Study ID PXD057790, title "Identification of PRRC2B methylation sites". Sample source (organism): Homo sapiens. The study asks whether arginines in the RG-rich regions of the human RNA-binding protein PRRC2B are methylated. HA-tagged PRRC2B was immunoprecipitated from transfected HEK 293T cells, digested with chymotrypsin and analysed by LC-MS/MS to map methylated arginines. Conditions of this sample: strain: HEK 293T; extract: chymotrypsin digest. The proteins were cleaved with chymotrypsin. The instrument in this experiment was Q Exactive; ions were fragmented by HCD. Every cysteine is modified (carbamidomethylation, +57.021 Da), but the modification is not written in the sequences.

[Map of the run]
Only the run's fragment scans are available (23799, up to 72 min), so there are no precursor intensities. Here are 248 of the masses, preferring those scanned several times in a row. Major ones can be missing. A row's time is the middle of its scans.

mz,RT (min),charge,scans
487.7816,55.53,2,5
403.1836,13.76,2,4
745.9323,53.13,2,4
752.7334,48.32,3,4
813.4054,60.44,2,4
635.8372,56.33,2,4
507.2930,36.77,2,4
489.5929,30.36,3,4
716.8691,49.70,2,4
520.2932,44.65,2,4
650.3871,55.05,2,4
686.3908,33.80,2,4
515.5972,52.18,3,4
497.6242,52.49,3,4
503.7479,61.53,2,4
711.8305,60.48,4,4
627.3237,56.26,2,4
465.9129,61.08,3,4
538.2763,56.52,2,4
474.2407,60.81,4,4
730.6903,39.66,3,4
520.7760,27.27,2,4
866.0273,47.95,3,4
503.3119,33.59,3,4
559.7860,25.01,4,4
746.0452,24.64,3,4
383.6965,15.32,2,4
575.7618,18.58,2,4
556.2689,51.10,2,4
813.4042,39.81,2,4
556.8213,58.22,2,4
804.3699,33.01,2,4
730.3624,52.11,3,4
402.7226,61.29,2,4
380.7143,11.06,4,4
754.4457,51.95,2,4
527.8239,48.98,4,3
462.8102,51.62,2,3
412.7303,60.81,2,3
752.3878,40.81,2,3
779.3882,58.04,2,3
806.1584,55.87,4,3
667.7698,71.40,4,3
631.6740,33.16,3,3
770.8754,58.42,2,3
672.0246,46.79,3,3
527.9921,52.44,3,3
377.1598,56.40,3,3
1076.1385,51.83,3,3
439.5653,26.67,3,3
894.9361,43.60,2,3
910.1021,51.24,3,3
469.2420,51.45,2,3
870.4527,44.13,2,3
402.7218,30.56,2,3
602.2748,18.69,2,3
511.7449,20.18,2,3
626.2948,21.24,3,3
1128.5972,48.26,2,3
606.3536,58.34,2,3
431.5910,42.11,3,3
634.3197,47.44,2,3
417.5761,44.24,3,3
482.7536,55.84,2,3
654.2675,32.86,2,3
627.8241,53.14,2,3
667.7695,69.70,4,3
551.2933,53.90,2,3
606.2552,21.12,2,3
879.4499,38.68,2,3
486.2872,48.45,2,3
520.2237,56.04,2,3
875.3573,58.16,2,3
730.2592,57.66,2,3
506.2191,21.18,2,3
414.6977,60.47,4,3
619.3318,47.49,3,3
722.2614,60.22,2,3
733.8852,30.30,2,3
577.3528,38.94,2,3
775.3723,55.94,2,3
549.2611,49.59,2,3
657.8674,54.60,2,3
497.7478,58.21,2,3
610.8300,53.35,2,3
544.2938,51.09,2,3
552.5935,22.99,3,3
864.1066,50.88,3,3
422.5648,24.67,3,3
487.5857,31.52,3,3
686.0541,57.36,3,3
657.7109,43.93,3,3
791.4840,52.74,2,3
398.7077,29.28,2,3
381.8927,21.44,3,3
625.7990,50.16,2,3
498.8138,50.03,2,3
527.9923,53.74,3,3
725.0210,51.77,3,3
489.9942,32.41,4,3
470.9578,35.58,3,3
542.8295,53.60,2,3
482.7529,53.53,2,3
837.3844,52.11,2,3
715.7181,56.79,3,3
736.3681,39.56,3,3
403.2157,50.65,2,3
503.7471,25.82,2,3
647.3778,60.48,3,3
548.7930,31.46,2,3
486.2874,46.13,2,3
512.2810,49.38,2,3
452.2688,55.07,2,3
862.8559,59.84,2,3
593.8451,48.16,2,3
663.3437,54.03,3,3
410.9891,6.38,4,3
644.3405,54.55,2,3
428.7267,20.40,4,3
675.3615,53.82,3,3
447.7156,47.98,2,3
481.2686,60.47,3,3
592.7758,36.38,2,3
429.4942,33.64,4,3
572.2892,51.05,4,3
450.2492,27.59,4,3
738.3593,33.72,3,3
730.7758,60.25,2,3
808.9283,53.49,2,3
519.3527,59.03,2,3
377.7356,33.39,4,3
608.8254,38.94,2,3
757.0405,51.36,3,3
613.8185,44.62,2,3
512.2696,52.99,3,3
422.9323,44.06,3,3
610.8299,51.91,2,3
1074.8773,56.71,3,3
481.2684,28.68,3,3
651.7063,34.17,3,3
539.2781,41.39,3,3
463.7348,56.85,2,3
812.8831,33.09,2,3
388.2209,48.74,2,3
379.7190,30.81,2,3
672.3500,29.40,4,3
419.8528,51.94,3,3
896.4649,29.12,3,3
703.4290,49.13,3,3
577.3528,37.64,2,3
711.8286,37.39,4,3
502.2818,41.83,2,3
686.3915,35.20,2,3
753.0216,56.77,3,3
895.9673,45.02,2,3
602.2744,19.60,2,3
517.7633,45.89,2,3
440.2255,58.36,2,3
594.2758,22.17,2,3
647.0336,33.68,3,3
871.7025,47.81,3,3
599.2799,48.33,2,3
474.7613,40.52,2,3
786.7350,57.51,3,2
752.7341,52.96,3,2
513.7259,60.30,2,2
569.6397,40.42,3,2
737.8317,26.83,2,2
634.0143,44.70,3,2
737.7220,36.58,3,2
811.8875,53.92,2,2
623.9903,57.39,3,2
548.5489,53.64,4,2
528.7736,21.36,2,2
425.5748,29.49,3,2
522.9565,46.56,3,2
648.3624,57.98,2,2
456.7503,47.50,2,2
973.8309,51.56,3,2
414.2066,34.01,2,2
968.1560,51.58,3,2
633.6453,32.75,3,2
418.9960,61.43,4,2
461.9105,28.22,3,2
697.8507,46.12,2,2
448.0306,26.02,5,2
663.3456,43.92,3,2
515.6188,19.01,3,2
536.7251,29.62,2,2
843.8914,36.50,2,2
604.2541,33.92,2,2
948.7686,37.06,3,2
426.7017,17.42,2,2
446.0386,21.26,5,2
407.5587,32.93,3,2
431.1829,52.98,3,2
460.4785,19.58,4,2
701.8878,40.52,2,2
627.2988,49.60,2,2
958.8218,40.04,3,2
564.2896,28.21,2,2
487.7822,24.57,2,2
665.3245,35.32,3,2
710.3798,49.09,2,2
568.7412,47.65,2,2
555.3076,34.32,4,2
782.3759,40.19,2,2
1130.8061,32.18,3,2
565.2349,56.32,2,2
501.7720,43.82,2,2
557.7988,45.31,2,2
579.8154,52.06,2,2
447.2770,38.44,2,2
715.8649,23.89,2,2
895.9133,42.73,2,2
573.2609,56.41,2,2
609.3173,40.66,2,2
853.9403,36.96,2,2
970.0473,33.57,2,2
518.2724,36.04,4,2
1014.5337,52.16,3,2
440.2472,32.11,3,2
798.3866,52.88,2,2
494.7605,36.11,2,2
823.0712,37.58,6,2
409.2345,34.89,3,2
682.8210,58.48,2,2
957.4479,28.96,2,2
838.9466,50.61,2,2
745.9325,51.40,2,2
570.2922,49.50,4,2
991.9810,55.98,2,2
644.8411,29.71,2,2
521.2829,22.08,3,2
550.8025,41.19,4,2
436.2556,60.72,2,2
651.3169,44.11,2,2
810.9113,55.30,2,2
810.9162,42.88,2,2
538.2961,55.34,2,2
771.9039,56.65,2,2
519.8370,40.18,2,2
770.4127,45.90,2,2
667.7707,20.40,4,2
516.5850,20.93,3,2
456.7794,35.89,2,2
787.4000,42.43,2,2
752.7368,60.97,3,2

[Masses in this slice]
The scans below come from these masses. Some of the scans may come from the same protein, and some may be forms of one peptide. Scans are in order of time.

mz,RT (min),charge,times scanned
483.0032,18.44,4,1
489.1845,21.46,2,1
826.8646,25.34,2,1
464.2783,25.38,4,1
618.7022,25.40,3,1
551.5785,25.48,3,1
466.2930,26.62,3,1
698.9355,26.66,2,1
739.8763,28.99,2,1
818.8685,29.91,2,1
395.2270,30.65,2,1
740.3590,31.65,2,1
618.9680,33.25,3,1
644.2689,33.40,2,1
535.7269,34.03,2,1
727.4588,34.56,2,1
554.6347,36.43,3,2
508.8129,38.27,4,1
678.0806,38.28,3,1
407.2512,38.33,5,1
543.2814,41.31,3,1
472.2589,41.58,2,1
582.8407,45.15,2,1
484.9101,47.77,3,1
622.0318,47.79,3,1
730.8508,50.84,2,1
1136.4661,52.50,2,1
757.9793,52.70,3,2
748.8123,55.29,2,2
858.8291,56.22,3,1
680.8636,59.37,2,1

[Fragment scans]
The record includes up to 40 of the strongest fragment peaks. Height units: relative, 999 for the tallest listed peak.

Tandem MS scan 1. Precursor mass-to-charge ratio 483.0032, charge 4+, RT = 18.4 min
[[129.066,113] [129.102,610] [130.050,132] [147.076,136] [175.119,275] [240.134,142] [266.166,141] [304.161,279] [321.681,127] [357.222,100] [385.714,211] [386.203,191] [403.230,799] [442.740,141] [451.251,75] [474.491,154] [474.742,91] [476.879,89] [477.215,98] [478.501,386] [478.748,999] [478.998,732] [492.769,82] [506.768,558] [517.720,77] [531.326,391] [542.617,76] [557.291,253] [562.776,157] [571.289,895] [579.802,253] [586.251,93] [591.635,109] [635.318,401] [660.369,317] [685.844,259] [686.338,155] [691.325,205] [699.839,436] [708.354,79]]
Explained peaks: y1 175.119, y2 304.161, y3 403.230, y4 531.326, y4^2 266.166, y5 660.369, y14^3 591.635, b3 357.222, b6^2 385.714, b7^2 442.740, b8^2 506.768, b9^2 571.289, b10^2 635.318, b11^2 699.839, b13^3 542.617, y3-NH3 386.203, y5-H2O^2 321.681, b9-NH3^2 562.776, b11-NH3^2 691.325, p-H2O^4 478.501, p-NH3^4 478.748, p-NH3^4 iso1 478.998
Peptide: RSLQERNQEQEKVER - fairly confident, 90%

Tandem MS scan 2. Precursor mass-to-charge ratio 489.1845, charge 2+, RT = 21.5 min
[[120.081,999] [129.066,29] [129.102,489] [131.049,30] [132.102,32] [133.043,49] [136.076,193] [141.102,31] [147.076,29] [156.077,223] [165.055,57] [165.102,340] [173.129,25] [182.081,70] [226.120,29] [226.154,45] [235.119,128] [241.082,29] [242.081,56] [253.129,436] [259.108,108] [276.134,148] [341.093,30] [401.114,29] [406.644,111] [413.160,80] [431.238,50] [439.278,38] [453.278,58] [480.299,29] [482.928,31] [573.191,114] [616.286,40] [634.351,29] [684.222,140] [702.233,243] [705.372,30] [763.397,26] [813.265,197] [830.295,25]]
Explained peaks: y1 156.077, y2 253.129, y3 413.160, y4 573.191, y5 702.233, y6 830.295, b2 276.134, y2-H2O 235.119, y5-H2O 684.222, y6-NH3 813.265, y6-H2O^2 406.644, b2-NH3 259.108, immonium F 120.081, immonium C(cam) 133.043
Peptide: FQECCPH - confident, 99%

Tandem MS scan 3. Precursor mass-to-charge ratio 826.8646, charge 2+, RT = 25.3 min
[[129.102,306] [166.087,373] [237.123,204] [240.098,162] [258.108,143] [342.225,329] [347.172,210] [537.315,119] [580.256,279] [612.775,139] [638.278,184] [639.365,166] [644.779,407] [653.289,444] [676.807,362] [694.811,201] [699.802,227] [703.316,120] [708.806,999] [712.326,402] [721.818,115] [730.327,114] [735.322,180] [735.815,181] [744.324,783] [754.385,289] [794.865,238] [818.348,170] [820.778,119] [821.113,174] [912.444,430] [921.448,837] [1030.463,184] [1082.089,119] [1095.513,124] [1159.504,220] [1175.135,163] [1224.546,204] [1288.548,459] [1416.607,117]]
Explained peaks: y1 166.087, y2 237.123, b3 342.225, b7 754.385, b9 1030.463, b10 1159.504, b10^2 580.256, b11 1288.548, b11^2 644.779, b12 1416.607, b12^2 708.806, b13^2 744.324, y3-H2O 347.172, b10-CH4SO 1095.513, b11-CH4SO 1224.546, b12-H2O^2 699.802, b13-H2O^2 735.322, b13-NH3^2 735.815, p-CH4SO^2 794.865, p-NH3^2 818.348, int. EQ-H2O 240.098, int. EQ 258.108
Peptide: GKRPAEDM[Oxidation]EEEQAF - confident, 99%

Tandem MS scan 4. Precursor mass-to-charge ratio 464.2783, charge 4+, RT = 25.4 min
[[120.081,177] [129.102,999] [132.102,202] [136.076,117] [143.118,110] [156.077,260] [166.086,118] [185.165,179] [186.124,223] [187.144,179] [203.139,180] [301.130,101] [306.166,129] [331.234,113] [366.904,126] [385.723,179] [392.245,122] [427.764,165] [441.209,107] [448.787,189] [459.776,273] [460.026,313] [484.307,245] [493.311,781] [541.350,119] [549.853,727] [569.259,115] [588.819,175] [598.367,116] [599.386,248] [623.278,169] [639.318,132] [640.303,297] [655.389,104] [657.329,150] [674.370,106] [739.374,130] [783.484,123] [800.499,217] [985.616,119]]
Explained peaks: y1 132.102, y2 203.139, y3 331.234, y8 800.499, y10 985.616, y10^2 493.311, y11^2 549.853, y11^3 366.904, y12^2 599.386, b7 657.329, b4-NH3 441.209, b7-H2O 639.318, b7-NH3 640.303, b8-NH3 739.374, p-H2O^4 459.776, p-NH3^4 460.026, int. GK 186.124
Peptide: QSKNAGAVIGKGGKNIKAL - fairly confident, 90%

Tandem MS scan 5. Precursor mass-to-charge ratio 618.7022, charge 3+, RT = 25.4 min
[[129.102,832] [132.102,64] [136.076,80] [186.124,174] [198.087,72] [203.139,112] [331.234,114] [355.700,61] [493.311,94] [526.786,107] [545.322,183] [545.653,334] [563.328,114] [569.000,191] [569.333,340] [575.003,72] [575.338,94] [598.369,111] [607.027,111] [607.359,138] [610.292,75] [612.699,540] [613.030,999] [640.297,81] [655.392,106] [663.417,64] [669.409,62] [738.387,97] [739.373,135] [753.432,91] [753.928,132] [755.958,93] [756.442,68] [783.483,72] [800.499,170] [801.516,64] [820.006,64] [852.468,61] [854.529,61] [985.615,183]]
The same neutral mass as scan 4, at another charge and at about the same time. The peaks in common include that scan's y1, y2, y3, y8, y10 and y10^2.
Explained peaks: y1 132.102, y2 203.139, y3 331.234, y8 800.499, y10 985.615, y10^2 493.311, y14^2 663.417, y16^2 755.958, y17^2 820.006, b2-H2O 198.087, b8-H2O 738.387, b8-NH3 739.373, b16-H2O^2 753.432, b16-NH3^2 753.928, p-H2O^3 612.699, p-NH3^3 613.030, int. GK 186.124
Peptide: QSKNAGAVIGKGGKNIKAL - fairly confident, 90%

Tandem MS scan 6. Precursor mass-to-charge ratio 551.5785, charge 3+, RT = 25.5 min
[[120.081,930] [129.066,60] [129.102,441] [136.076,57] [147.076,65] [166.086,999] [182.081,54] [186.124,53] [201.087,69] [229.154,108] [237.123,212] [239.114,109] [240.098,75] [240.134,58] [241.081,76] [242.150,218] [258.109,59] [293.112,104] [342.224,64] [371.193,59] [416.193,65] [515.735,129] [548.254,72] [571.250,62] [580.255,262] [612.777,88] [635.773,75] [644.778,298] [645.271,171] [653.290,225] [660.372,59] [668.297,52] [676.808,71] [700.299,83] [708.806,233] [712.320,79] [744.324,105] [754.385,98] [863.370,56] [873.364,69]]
The same neutral mass as scan 3, at another charge and at about the same time. Recurring here: that scan's b3, b7, b10^2, b11^2, b12^2, b13^2, y1 and y2.
Explained peaks: y1 166.086, y2 237.123, b2 186.124, b3 342.224, b7 754.385, b9^2 515.735, b10^2 580.255, b11^2 644.778, b12^2 708.806, b13^2 744.324, b10-H2O^2 571.250, b11-H2O^2 635.773, b12-NH3^2 700.299, int. AE 201.087, int. EQ-H2O 240.098, int. EQ 258.109, immonium F 120.081
Peptide: GKRPAEDM[Oxidation]EEEQAF - confident, 99%

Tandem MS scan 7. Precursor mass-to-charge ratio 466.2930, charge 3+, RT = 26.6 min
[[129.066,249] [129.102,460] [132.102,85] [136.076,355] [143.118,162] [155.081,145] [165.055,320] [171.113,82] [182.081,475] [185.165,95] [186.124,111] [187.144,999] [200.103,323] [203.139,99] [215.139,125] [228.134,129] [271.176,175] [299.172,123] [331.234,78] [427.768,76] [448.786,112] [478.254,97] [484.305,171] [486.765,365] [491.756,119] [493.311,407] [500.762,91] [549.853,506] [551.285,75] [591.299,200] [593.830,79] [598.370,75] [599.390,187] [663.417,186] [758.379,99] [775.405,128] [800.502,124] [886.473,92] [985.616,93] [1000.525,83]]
Against scan 4, the neutral mass is about 457.23 Da lighter. Shared peaks include scan 4's y1, y2, y3, y8, y10, y10^2, y11^2 and y12^2. Moved by the same mass: that scan's b7 to 200.103 (b3 here).
Explained peaks: y1 132.102, y2 203.139, y3 331.234, y8 800.502, y10 985.616, y10^2 493.311, y11^2 549.853, y12^2 599.390, y14^2 663.417, b2 129.066, b3 200.103, b4 299.172, a4 271.176, int. GAV 228.134
Peptide: AGAVIGKGGKNIKAL - confident, 99%

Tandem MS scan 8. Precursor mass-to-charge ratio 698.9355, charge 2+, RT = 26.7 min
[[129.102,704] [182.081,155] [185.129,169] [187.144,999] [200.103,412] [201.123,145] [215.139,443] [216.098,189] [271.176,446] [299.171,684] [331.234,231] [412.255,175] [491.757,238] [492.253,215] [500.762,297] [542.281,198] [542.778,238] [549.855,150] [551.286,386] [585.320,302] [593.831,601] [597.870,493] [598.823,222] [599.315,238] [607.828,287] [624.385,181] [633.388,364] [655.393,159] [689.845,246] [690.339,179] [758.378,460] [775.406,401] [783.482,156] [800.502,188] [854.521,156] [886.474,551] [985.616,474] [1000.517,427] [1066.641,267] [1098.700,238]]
Same neutral mass as scan 7, at another charge and at about the same time. The peaks in common include that scan's b3, b4, y3, y8, y10 and y11^2.
Explained peaks: y3 331.234, y8 800.502, y10 985.616, y11 1098.700, y11^2 549.855, b3 200.103, b4 299.171, b5 412.255, b12 1066.641, b13^2 597.870, b14^2 633.388, y2-H2O 185.129, b14-H2O^2 624.385, a4 271.176
Peptide: AGAVIGKGGKNIKAL - confident, 99%

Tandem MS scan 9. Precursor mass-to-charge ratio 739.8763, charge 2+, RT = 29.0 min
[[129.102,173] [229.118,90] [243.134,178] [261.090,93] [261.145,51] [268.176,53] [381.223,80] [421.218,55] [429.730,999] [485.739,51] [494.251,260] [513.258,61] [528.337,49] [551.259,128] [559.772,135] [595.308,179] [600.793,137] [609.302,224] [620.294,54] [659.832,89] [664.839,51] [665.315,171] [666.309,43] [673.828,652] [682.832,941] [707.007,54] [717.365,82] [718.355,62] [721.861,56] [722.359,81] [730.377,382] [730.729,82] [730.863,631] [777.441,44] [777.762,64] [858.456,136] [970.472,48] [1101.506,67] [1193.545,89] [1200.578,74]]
Explained peaks: y2 261.145, y5 620.294, y10 1193.545, b4 528.337, b7 858.456, b7^2 429.730, b8^2 494.251, b9^2 559.772, b10^2 609.302, b11^2 673.828, y2-H2O 243.134, b2-NH3 268.176, b7-NH3^2 421.218, b8-NH3 970.472, b8-NH3^2 485.739, b9-NH3 1101.506, b9-NH3^2 551.259, b10-NH3 1200.578, b10-NH3^2 600.793, b11-NH3^2 665.315, p-NH3^2 730.863, int. VE 229.118, int. EM 261.090
Peptide: KRSRNTDEMVEL with an M+1 precursor - confident, 99%

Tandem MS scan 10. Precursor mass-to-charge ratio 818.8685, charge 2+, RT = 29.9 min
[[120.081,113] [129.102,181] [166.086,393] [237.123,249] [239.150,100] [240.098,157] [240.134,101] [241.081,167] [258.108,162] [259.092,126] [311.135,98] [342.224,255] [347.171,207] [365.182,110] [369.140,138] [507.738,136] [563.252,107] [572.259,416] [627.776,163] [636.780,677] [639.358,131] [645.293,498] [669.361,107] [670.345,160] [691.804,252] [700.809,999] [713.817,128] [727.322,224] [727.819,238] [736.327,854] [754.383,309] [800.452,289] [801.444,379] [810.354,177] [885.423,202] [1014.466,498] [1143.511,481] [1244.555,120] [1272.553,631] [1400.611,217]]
Relative to scan 6, this peptide measures about 15.99 Da lighter. Shared peaks include that scan's b3, b7, y1 and y2. Shifted by that mass, divided by the ion's charge: scan 6's b9^2 to 507.738, b10^2 to 572.259, b11^2 to 636.780, b12^2 to 700.809, b13^2 to 736.327.
Explained peaks: y1 166.086, y2 237.123, y3 365.182, b3 342.224, b6 639.358, b7 754.383, b8 885.423, b9 1014.466, b9^2 507.738, b10 1143.511, b10^2 572.259, b11 1272.553, b11^2 636.780, b12 1400.611, b12^2 700.809, b13^2 736.327, y3-H2O 347.171, b10-H2O^2 563.252, b11-H2O^2 627.776, b12-H2O^2 691.804, b13-H2O^2 727.322, b13-NH3^2 727.819, a11 1244.555, p-NH3^2 810.354, int. EQ-H2O 240.098, int. EE-H2O 241.081, int. EQ 258.108, int. EE 259.092, immonium F 120.081
Peptide: GKRPAEDMEEEQAF - confident, 99%

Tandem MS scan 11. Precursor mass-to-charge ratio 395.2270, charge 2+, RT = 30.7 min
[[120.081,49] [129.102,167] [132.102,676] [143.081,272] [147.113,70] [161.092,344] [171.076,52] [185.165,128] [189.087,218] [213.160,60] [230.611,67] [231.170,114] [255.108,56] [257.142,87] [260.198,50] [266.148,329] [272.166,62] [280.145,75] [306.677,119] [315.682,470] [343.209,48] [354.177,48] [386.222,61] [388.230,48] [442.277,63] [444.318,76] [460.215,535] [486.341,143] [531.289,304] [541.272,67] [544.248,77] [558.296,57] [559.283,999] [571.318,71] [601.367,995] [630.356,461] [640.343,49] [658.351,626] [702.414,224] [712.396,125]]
Explained peaks: y1 132.102, y2 231.170, y4 486.341, y5 601.367, y6 702.414, b2 189.087, b4 460.215, b4^2 230.611, b5 559.283, b5^2 280.145, b6 658.351, y2-H2O 213.160, b2-H2O 171.076, b5-H2O 541.272, b6-H2O 640.343, a2 161.092, a5 531.289, a6 630.356, p-H2O^2 386.222
Peptide: STDRVVL - confident, 99%

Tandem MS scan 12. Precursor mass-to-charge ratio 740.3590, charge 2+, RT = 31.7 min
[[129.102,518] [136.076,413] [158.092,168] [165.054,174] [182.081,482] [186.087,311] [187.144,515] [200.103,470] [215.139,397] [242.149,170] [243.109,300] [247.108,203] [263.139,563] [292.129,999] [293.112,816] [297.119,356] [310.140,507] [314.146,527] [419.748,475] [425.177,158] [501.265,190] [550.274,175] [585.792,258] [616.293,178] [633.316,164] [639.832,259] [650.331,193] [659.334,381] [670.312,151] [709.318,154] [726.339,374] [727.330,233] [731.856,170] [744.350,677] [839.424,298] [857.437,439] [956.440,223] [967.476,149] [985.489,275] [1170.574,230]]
Explained peaks: y1 182.081, y2 310.140, b2 215.139, b5 501.265, b6 616.293, b7 744.350, b8 857.437, b9 985.489, b11 1170.574, y2-H2O 292.129, y2-NH3 293.112, b7-H2O 726.339, b7-NH3 727.330, b8-H2O 839.424, b9-H2O 967.476, a2 187.144, int. NA-CO 158.092, int. NA 186.087, int. AQ 200.103, int. QI 242.149, int. QN 243.109, int. QNA 314.146, immonium Y 136.076
Peptide: ITGTQDQIQNAQY - confident, 99%

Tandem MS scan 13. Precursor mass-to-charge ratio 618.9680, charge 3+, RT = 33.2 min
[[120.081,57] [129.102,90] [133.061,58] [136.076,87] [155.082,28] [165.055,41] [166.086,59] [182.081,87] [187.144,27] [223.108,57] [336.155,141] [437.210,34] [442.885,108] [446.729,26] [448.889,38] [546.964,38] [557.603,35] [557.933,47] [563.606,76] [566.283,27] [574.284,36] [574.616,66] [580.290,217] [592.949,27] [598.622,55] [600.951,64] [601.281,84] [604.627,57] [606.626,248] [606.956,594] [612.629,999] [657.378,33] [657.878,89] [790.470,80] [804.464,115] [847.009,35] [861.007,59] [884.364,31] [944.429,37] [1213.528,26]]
Explained peaks: y1 166.086, y2 223.108, y8 944.429, y11 1213.528, y15^3 580.290, b8-H2O^2 446.729, p-H2O^3 612.629, immonium F 120.081, immonium Y 136.076
Peptide: DRRGRPGDRYDGMVGF with an M+1 precursor - leaning, 80%

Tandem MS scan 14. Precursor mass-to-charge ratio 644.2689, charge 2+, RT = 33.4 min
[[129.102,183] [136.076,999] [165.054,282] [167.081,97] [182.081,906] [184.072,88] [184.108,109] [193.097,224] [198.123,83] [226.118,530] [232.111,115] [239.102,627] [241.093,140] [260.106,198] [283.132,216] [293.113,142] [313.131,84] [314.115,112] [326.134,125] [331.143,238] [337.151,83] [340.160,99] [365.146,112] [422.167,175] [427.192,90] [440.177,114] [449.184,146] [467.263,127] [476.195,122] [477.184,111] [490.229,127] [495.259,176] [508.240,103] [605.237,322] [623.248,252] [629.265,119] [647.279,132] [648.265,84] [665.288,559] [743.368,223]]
Explained peaks: y1 182.081, y2 239.102, y3 326.134, y5 440.177, y7 665.288, b2 260.106, b3 331.143, b5 623.248, y4-H2O 365.146, y5-H2O 422.167, y7-H2O 647.279, y7-NH3 648.265, b3-H2O 313.131, b3-NH3 314.115, b4-H2O 476.195, b4-NH3 477.184, b5-H2O 605.237, a2 232.111, int. PQ-CO 198.123, int. PQ 226.118, int. YE 293.113, int. PQGG 340.160, int. PQGGS 427.192, immonium Y 136.076
Peptide: QMAYEPQGGSGY - confident, 99%

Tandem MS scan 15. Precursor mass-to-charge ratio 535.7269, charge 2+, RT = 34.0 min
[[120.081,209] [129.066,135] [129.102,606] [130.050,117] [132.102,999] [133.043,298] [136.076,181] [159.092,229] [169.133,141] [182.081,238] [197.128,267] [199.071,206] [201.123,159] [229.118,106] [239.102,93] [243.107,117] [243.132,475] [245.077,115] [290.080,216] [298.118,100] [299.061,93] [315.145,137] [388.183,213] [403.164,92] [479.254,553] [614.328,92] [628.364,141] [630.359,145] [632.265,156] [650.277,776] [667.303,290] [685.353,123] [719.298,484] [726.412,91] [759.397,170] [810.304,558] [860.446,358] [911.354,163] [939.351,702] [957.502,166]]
Explained peaks: y1 132.102, b4 388.183, b6 650.277, b7 810.304, b8 939.351, y2-H2O 243.132, y3-H2O 403.164, b6-H2O 632.265, a8 911.354, immonium F 120.081, immonium C(cam) 133.043
Peptide: KGSDFDCEL - confident, 99%

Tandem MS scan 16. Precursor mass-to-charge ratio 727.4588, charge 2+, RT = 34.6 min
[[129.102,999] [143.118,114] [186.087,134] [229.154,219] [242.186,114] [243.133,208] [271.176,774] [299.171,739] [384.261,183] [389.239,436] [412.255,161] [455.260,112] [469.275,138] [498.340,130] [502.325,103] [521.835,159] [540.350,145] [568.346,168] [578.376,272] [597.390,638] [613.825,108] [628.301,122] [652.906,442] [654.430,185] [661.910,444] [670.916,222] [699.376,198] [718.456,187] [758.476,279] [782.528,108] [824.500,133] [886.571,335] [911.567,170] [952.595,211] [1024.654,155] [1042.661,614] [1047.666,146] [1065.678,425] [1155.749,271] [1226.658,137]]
Explained peaks: y3 389.239, y4 502.325, y7 758.476, y8 886.571, y10 1042.661, y10^2 521.835, y11 1155.749, y11^2 578.376, b3 186.087, b4 299.171, b5 412.255, b6 469.275, b7 568.346, b10 824.500, b11 952.595, b12 1065.678, b13^2 597.390, b14^2 661.910, y2-H2O 243.133, y10-H2O 1024.654, y13-H2O^2 654.430, b12-H2O 1047.666, b14-H2O^2 652.906, a4 271.176, a5 384.261, a7 540.350, p-H2O^2 718.456, int. KI 242.186
Peptide: AGGIIGVKGAKIKEL - confident, 99%

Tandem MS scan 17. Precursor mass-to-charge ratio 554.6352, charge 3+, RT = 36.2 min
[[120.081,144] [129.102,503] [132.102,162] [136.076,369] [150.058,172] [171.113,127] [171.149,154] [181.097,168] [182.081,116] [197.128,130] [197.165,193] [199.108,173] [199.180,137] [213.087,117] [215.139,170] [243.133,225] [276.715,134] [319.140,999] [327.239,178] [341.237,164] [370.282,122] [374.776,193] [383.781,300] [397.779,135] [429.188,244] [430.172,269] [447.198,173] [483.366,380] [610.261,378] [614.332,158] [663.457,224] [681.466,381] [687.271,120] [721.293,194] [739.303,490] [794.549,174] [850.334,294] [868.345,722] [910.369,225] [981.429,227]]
Explained peaks: y1 182.081, y2 319.140, y3 447.198, y4 610.261, y5 739.303, y6 868.345, y7 981.429, b2^2 129.102, b3 370.282, b4 483.366, b6 681.466, b6^2 341.237, b7 794.549, b7^2 397.779, y3-H2O 429.188, y3-NH3 430.172, y5-H2O 721.293, y6-H2O 850.334, b6-H2O 663.457, int. PT-CO 171.113, int. PT-H2O 181.097, int. TL-H2O 197.128, int. PT 199.108, int. TL 215.139, int. LE 243.133, immonium Y 136.076
Peptide: KKIIPTLEEYQHY - confident, 99%

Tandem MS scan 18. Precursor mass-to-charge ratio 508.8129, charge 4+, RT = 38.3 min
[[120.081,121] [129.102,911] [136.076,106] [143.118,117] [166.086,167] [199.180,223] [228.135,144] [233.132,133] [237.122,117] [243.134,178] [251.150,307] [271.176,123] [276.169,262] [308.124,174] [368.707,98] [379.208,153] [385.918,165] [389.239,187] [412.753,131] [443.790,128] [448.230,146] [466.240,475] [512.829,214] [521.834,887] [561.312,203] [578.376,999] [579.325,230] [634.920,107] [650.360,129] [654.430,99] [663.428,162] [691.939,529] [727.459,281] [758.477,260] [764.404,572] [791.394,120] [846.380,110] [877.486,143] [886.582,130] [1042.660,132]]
Against scan 16, this peptide measures about 578.32 Da heavier. The peaks in common include that scan's y3, y7, y10, y10^2 and y11^2. Moved by the same mass: scan 16's b3 to 764.404 (b8 here), b4 to 877.486 (b9 here).
Explained peaks: y3 389.239, y7 758.477, y8^2 443.790, y10 1042.660, y10^2 521.834, y11^2 578.376, y11^3 385.918, y12^2 634.920, y13^2 663.428, y14^2 691.939, y15^2 727.459, b2 251.150, b3 379.208, b4 466.240, b5 579.325, b6 650.360, b8 764.404, b9 877.486, y2-H2O 243.134, y10-H2O^2 512.829, b4-H2O 448.230, b5-H2O 561.312, int. GGI 228.135
Peptide: IHQSLAGGIIGVKGAKIKEL - confident, 99%

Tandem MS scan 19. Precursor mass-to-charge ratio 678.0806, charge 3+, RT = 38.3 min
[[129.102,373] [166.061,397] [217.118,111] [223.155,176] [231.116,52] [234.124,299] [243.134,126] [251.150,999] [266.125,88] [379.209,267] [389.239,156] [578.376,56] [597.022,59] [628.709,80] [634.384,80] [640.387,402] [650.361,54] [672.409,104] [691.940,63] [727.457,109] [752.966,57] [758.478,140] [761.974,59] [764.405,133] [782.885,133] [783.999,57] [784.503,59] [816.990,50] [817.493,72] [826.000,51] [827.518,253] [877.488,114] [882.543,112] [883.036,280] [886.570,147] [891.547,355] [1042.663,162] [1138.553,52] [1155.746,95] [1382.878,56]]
Same neutral mass as scan 18, at another charge and at about the same time. The peaks in common include scan 18's b8, b9, y3, y7, y10, y11^2, y14^2 and y15^2.
Explained peaks: y3 389.239, y7 758.478, y8 886.570, y10 1042.663, y11 1155.746, y11^2 578.376, y14 1382.878, y14^2 691.940, y15^2 727.457, y16^2 783.999, y17^2 827.518, y18^2 891.547, y19^3 640.387, b2 251.150, b3 379.209, b6 650.361, b8 764.405, b9 877.488, y2-H2O 243.134, y18-H2O^2 882.543, y18-NH3^2 883.036, a2 223.155, p-NH3^3 672.409, int. HQ 266.125, y16^2 iso1 784.503
Peptide: IHQSLAGGIIGVKGAKIKEL - confident, 99%

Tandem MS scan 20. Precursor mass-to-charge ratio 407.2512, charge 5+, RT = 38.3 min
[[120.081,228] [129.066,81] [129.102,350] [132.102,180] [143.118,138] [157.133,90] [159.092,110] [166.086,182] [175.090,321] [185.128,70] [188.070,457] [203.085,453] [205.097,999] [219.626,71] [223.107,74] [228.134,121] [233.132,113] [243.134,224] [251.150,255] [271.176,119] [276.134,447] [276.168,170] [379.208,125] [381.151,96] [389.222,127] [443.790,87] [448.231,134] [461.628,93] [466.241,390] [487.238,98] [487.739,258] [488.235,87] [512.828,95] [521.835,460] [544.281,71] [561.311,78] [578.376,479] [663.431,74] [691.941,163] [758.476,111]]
The same neutral mass as scan 19, in a different charge state and at about the same time. Recurring here: that scan's b2, b3, y7, y11^2 and y14^2.
Explained peaks: y1 132.102, y7 758.476, y8^2 443.790, y10^2 521.835, y11^2 578.376, y13^2 663.431, y14^2 691.941, y14^3 461.628, b2 251.150, b3 379.208, b4 466.241, y2-H2O 243.134, y10-H2O^2 512.828, b4-H2O 448.231, b5-H2O 561.311, int. GGI 228.134
Peptide: IHQSLAGGIIGVKGAKIKEL - confident, 99%

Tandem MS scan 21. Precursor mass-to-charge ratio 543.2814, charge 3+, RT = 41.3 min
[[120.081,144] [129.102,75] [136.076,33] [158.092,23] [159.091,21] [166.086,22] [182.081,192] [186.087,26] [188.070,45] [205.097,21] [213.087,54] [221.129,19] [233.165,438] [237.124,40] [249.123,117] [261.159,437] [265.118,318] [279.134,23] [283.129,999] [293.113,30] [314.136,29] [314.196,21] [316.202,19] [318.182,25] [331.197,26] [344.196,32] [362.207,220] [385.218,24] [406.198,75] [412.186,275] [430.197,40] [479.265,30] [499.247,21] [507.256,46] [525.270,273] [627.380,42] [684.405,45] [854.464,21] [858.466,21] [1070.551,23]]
Explained peaks: y5 627.380, y5^2 314.196, y6 684.405, y8 858.466, y10 1070.551, b2 186.087, a2 158.092
Peptide: NASVSVPDSSGPERIL - fairly confident, 90%

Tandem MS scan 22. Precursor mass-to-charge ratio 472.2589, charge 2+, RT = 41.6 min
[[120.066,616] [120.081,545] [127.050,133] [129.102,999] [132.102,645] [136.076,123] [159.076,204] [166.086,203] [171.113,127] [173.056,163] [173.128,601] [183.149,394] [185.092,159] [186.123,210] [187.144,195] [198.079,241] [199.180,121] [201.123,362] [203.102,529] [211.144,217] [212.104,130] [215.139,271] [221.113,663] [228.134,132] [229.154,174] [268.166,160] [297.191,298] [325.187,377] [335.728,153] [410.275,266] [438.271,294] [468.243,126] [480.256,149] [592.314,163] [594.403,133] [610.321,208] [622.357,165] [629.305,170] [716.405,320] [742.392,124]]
Explained peaks: y1 120.066, y2 221.113, b2 173.056, b7 610.321, y2-H2O 203.102, b7-H2O 592.314, int. GGP 212.104, int. LGG 228.134, int. GPI 268.166, int. LGGP 325.187
Peptide: GDLGGPIITT - fairly confident, 90%

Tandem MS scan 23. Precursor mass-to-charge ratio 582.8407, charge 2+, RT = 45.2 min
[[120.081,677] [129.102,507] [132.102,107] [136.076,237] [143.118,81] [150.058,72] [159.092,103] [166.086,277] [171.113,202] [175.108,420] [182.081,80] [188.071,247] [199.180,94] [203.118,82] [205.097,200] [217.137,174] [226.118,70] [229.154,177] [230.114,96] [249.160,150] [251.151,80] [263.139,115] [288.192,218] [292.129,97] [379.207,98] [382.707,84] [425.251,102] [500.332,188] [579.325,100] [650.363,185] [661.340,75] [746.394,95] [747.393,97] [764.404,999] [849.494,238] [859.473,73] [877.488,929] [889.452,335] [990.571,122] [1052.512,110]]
Against scan 19, the neutral mass is about 867.55 Da lighter. Shared peaks include scan 19's b2, b3, b6, b8 and b9. Shifted by that mass: scan 19's y10 to 175.108 (y2 here), y11 to 288.192 (y3 here).
Explained peaks: y2 175.108, y3 288.192, b2 251.151, b3 379.207, b5 579.325, b6 650.363, b8 764.404, b8^2 382.707, b9 877.488, b10 990.571, b8-H2O 746.394, b9-H2O 859.473, a9 849.494, int. GI-CO 143.118, int. GI 171.113
Peptide: IHQSLAGGIIGV - confident, 99%

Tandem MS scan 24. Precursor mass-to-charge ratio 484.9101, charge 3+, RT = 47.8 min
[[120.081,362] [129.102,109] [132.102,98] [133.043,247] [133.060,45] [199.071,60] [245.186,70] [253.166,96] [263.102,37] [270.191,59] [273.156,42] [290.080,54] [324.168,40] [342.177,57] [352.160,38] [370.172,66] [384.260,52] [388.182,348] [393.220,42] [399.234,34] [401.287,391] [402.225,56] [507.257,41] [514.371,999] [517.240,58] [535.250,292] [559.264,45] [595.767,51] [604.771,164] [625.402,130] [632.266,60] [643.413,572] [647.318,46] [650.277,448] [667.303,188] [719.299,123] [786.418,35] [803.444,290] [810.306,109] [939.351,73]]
Against scan 15, the neutral mass is about 382.27 Da heavier. Recurring here: scan 15's b4, b6, b7, b8 and y1.
Explained peaks: y1 132.102, y2 245.186, y3 401.287, y4 514.371, y5 643.413, y6 803.444, y6^2 402.225, b3 273.156, b4 388.182, b5 535.250, b6 650.277, b7 810.306, b8 939.351, b10^2 604.771, y3-NH3 384.260, y5-H2O 625.402, y6-NH3 786.418, y6-H2O^2 393.220, b4-H2O 370.172, b5-H2O 517.240, b6-H2O 632.266, b10-H2O^2 595.767, a5 507.257, int. DF 263.102, int. LR 270.191, int. CE 290.080, int. ELR 399.234, int. CELR 559.264, immonium F 120.081, immonium C(cam) 133.043
Peptide: KGSDFDCELRLL - confident, 99%

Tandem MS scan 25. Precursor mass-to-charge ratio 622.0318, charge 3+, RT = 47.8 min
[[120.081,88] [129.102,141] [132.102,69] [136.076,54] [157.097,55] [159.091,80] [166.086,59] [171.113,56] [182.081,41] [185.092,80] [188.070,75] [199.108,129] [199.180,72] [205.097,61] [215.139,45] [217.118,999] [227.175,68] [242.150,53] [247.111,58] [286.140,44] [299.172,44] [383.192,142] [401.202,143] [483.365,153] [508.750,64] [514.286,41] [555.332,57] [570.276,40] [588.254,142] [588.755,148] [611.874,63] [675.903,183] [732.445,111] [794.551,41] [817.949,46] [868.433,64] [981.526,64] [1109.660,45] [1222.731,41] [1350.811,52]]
Explained peaks: y2 217.118, y4 401.202, y5 514.286, b2^2 129.102, b4 483.365, b7 794.551, b10 1109.660, b10^2 555.332, b11 1222.731, b11^2 611.874, b12 1350.811, b12^2 675.903, b13^2 732.445, y2-H2O 199.108, y3-H2O 286.140, y4-H2O 383.192, int. PS-CO 157.097, int. GL 171.113, int. PS 185.092, int. II-CO 199.180, int. TL 215.139, int. II 227.175, int. LQ 242.150, int. GLQ 299.172, int. PTLEE 570.276
Peptide: KKIIPTLEEGLQLPSPT - confident, 99%

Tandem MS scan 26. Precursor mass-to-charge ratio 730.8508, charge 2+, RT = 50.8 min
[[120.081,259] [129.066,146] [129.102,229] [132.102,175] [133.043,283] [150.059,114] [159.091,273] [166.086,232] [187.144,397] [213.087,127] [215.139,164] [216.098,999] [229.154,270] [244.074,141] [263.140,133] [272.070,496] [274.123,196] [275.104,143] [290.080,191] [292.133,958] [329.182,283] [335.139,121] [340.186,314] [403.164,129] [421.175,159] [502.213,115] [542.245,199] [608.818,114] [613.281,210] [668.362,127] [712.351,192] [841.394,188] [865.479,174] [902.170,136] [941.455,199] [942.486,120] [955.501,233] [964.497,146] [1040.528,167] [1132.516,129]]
Explained peaks: y1 132.102, y2 292.133, y3 421.175, y10 1132.516, b2 216.098, b3 329.182, b6 668.362, b9 941.455, b10 1040.528, y2-H2O 274.123, y3-H2O 403.164, int. PLE 340.186, int. PLESD 542.245, int. PLESDA 613.281, immonium C(cam) 133.043
Peptide: SQLPLESDAVECL - confident, 99%

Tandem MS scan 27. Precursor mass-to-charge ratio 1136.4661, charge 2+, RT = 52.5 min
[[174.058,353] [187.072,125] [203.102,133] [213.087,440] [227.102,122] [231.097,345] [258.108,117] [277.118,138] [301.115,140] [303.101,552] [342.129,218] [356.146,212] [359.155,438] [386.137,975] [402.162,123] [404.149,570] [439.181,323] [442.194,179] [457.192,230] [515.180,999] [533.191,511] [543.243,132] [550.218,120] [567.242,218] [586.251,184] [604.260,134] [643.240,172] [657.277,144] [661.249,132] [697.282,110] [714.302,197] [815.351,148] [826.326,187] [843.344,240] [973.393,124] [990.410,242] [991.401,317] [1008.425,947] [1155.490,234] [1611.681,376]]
Explained peaks: y5 567.242, y9 1008.425, y10 1155.490, y14 1611.681, b1 174.058, b2 303.101, b3 404.149, b4 533.191, b5 661.249, y2-H2O 277.118, y5-NH3 550.218, y9-H2O 990.410, y9-NH3 991.401, b3-H2O 386.137, b4-H2O 515.180, b5-H2O 643.240, int. GE 187.072, int. ET-CO 203.102, int. ET-H2O 213.087, int. PE 227.102, int. ET 231.097, int. EQ 258.108, int. NGE 301.115, int. PEE 356.146, int. TEQ 359.155, int. ETNG 402.162, int. PNTE 442.194, int. PEET 457.192, int. PNTET 543.243, int. PEETF 604.260
Peptide: [Acetyl]-METEQPEETFPNTETNGEF - fairly confident, 90%

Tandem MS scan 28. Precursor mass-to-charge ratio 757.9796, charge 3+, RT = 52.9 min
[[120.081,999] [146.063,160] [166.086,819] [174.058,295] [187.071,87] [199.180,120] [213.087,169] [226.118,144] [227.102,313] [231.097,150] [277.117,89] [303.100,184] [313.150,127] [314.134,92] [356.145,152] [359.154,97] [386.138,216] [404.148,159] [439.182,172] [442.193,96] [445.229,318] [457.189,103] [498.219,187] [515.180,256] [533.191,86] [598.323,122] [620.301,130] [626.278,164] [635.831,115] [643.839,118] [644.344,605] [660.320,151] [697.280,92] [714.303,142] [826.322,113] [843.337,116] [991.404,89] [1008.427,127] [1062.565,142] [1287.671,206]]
Same neutral mass as scan 27, at another charge and at about the same time. Shared peaks include scan 27's b1, b2, b3, b4 and y9.
Explained peaks: y1 166.086, y9 1008.427, b1 174.058, b2 303.100, b3 404.148, b4 533.191, y2-H2O 277.117, y9-NH3 991.404, b3-H2O 386.138, b4-H2O 515.180, a1 146.063, int. GE 187.071, int. ET-H2O 213.087, int. QP 226.118, int. PE 227.102, int. ET 231.097, int. PNT 313.150, int. PEE 356.145, int. TEQ 359.154, int. PNTE 442.193, int. PEET 457.189, immonium F 120.081
Peptide: [Acetyl]-METEQPEETFPNTETNGEF - fairly confident, 90%

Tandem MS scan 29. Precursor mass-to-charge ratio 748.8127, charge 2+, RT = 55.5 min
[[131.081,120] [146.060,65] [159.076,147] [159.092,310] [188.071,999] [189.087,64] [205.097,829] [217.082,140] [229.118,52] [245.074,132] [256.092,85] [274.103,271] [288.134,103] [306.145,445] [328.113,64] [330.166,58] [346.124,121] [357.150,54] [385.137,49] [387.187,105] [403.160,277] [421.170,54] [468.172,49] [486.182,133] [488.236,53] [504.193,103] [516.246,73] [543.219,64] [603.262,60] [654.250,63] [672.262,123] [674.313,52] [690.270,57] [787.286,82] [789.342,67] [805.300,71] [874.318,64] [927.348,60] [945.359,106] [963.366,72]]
Explained peaks: y1 205.097, y2 306.145, y3 421.170, b2 159.076, b3 274.103, b5 504.193, b6 690.270, b7 805.300, b9 963.366, y2-H2O 288.134, y3-H2O 403.160, y4-H2O 516.246, y6-H2O 674.313, y7-H2O 789.342, b3-H2O 256.092, b4-H2O 385.137, b5-H2O 486.182, b6-H2O 672.262, b7-H2O 787.286, b8-H2O 874.318, b9-H2O 945.359, a2 131.081, int. DT-CO 189.087, int. DT 217.082, int. ID 229.118, int. DE 245.074, int. DET-H2O 328.113, int. IDT 330.166, int. DET 346.124, int. DSAI 387.187, immonium W 159.092
Peptide: SADETWDSAIDTW - confident, 99%

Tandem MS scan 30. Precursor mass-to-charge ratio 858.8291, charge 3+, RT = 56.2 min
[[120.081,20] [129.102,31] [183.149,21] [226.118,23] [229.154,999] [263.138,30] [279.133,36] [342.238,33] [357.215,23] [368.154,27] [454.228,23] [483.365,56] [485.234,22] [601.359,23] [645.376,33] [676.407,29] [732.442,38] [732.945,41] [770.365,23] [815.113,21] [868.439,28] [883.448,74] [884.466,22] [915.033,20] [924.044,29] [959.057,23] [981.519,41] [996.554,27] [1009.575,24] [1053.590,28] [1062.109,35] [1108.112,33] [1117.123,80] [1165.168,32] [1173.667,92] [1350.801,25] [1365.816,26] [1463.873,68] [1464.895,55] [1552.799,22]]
Compared with scan 25, this peptide measures about 710.39 Da heavier. Shared peaks include scan 25's b2^2, b4, b12 and b13^2.
Explained peaks: y2 229.154, y3 342.238, b2^2 129.102, b4 483.365, b12 1350.801, b13 1463.873, b13^2 732.442, b18^2 959.057, b19^2 1009.575, b21^2 1117.123, b22^2 1173.667, b17-NH3^2 915.033, b21-H2O^2 1108.112, int. PSPTA 454.228, b13^2 iso1 732.945
Peptide: KKIIPTLEEGLQLPSPTATSQLPL - fairly confident, 90%

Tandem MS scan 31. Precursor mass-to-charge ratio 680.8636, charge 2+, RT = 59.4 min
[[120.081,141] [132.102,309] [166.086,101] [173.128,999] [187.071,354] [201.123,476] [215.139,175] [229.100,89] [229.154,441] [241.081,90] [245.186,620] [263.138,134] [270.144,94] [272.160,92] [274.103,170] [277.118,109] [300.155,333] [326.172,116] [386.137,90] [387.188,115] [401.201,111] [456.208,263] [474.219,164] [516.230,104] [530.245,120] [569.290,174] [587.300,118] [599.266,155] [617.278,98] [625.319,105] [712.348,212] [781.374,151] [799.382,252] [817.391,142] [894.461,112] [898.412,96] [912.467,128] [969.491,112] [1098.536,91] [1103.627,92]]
Explained peaks: y1 132.102, y2 245.186, b2 201.123, b5 474.219, b6 587.300, b8 817.391, b3-H2O 270.144, b5-H2O 456.208, b6-H2O 569.290, b8-H2O 799.382, b9-H2O 912.467, b10-H2O 969.491, b11-H2O 1098.536, a2 173.128, int. AD 187.071, int. TI 215.139, int. ISA 272.160, int. SAD 274.103, int. ADI 300.155, int. ISAD 387.188, int. ETIG 401.201
Peptide: SISADIETIGEIL - confident, 99%

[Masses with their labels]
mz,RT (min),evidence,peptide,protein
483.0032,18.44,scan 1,RSLQERNQEQEKVER,-
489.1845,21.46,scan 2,FQECCPH,HNRNPK
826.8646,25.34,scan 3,GKRPAEDM[Oxidation]EEEQAF,HNRNPK
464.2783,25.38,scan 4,QSKNAGAVIGKGGKNIKAL,HNRNPK
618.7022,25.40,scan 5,QSKNAGAVIGKGGKNIKAL,HNRNPK
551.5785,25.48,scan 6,GKRPAEDM[Oxidation]EEEQAF,HNRNPK
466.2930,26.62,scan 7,AGAVIGKGGKNIKAL,HNRNPK
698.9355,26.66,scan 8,AGAVIGKGGKNIKAL,HNRNPK
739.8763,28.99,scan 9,KRSRNTDEMVEL with an M+1 precursor,HNRNPK
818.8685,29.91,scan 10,GKRPAEDMEEEQAF,HNRNPK
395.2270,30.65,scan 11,STDRVVL,HNRNPK
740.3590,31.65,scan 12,ITGTQDQIQNAQY,HNRNPK
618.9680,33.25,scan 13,DRRGRPGDRYDGMVGF with an M+1 precursor (uncertain),"HNRNPK, if the peptide is right"
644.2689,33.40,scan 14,QMAYEPQGGSGY,HNRNPK
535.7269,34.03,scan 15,KGSDFDCEL,HNRNPK
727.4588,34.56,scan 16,AGGIIGVKGAKIKEL,HNRNPK
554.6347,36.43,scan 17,KKIIPTLEEYQHY,a variant or close relative of HNRNPK
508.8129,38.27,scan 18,IHQSLAGGIIGVKGAKIKEL,HNRNPK
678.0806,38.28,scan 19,IHQSLAGGIIGVKGAKIKEL,HNRNPK
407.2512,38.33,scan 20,IHQSLAGGIIGVKGAKIKEL,HNRNPK
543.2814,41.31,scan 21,NASVSVPDSSGPERIL,HNRNPK
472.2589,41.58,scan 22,GDLGGPIITT,HNRNPK
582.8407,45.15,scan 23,IHQSLAGGIIGV,HNRNPK
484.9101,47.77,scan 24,KGSDFDCELRLL,HNRNPK
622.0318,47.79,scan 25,KKIIPTLEEGLQLPSPT,HNRNPK
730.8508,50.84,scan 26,SQLPLESDAVECL,HNRNPK
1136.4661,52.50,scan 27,[Acetyl]-METEQPEETFPNTETNGEF,HNRNPK
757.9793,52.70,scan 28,[Acetyl]-METEQPEETFPNTETNGEF,HNRNPK
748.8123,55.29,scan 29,SADETWDSAIDTW,HNRNPK
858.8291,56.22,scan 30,KKIIPTLEEGLQLPSPTATSQLPL,HNRNPK
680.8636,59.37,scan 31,SISADIETIGEIL,HNRNPK

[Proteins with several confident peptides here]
- Scans 2, 3, 4, 5, 6, 7, 8, 9, 10, 11, 12, 14, 15, 16, 17, 18, 19, 20, 21, 22, 23, 24, 25, 26, 27, 28, 29, 30 and 31: 22 peptides of Heterogeneous nuclear ribonucleoprotein K (HNRNPK, P61978) or of its close relatives. Scan 13 may belong here too.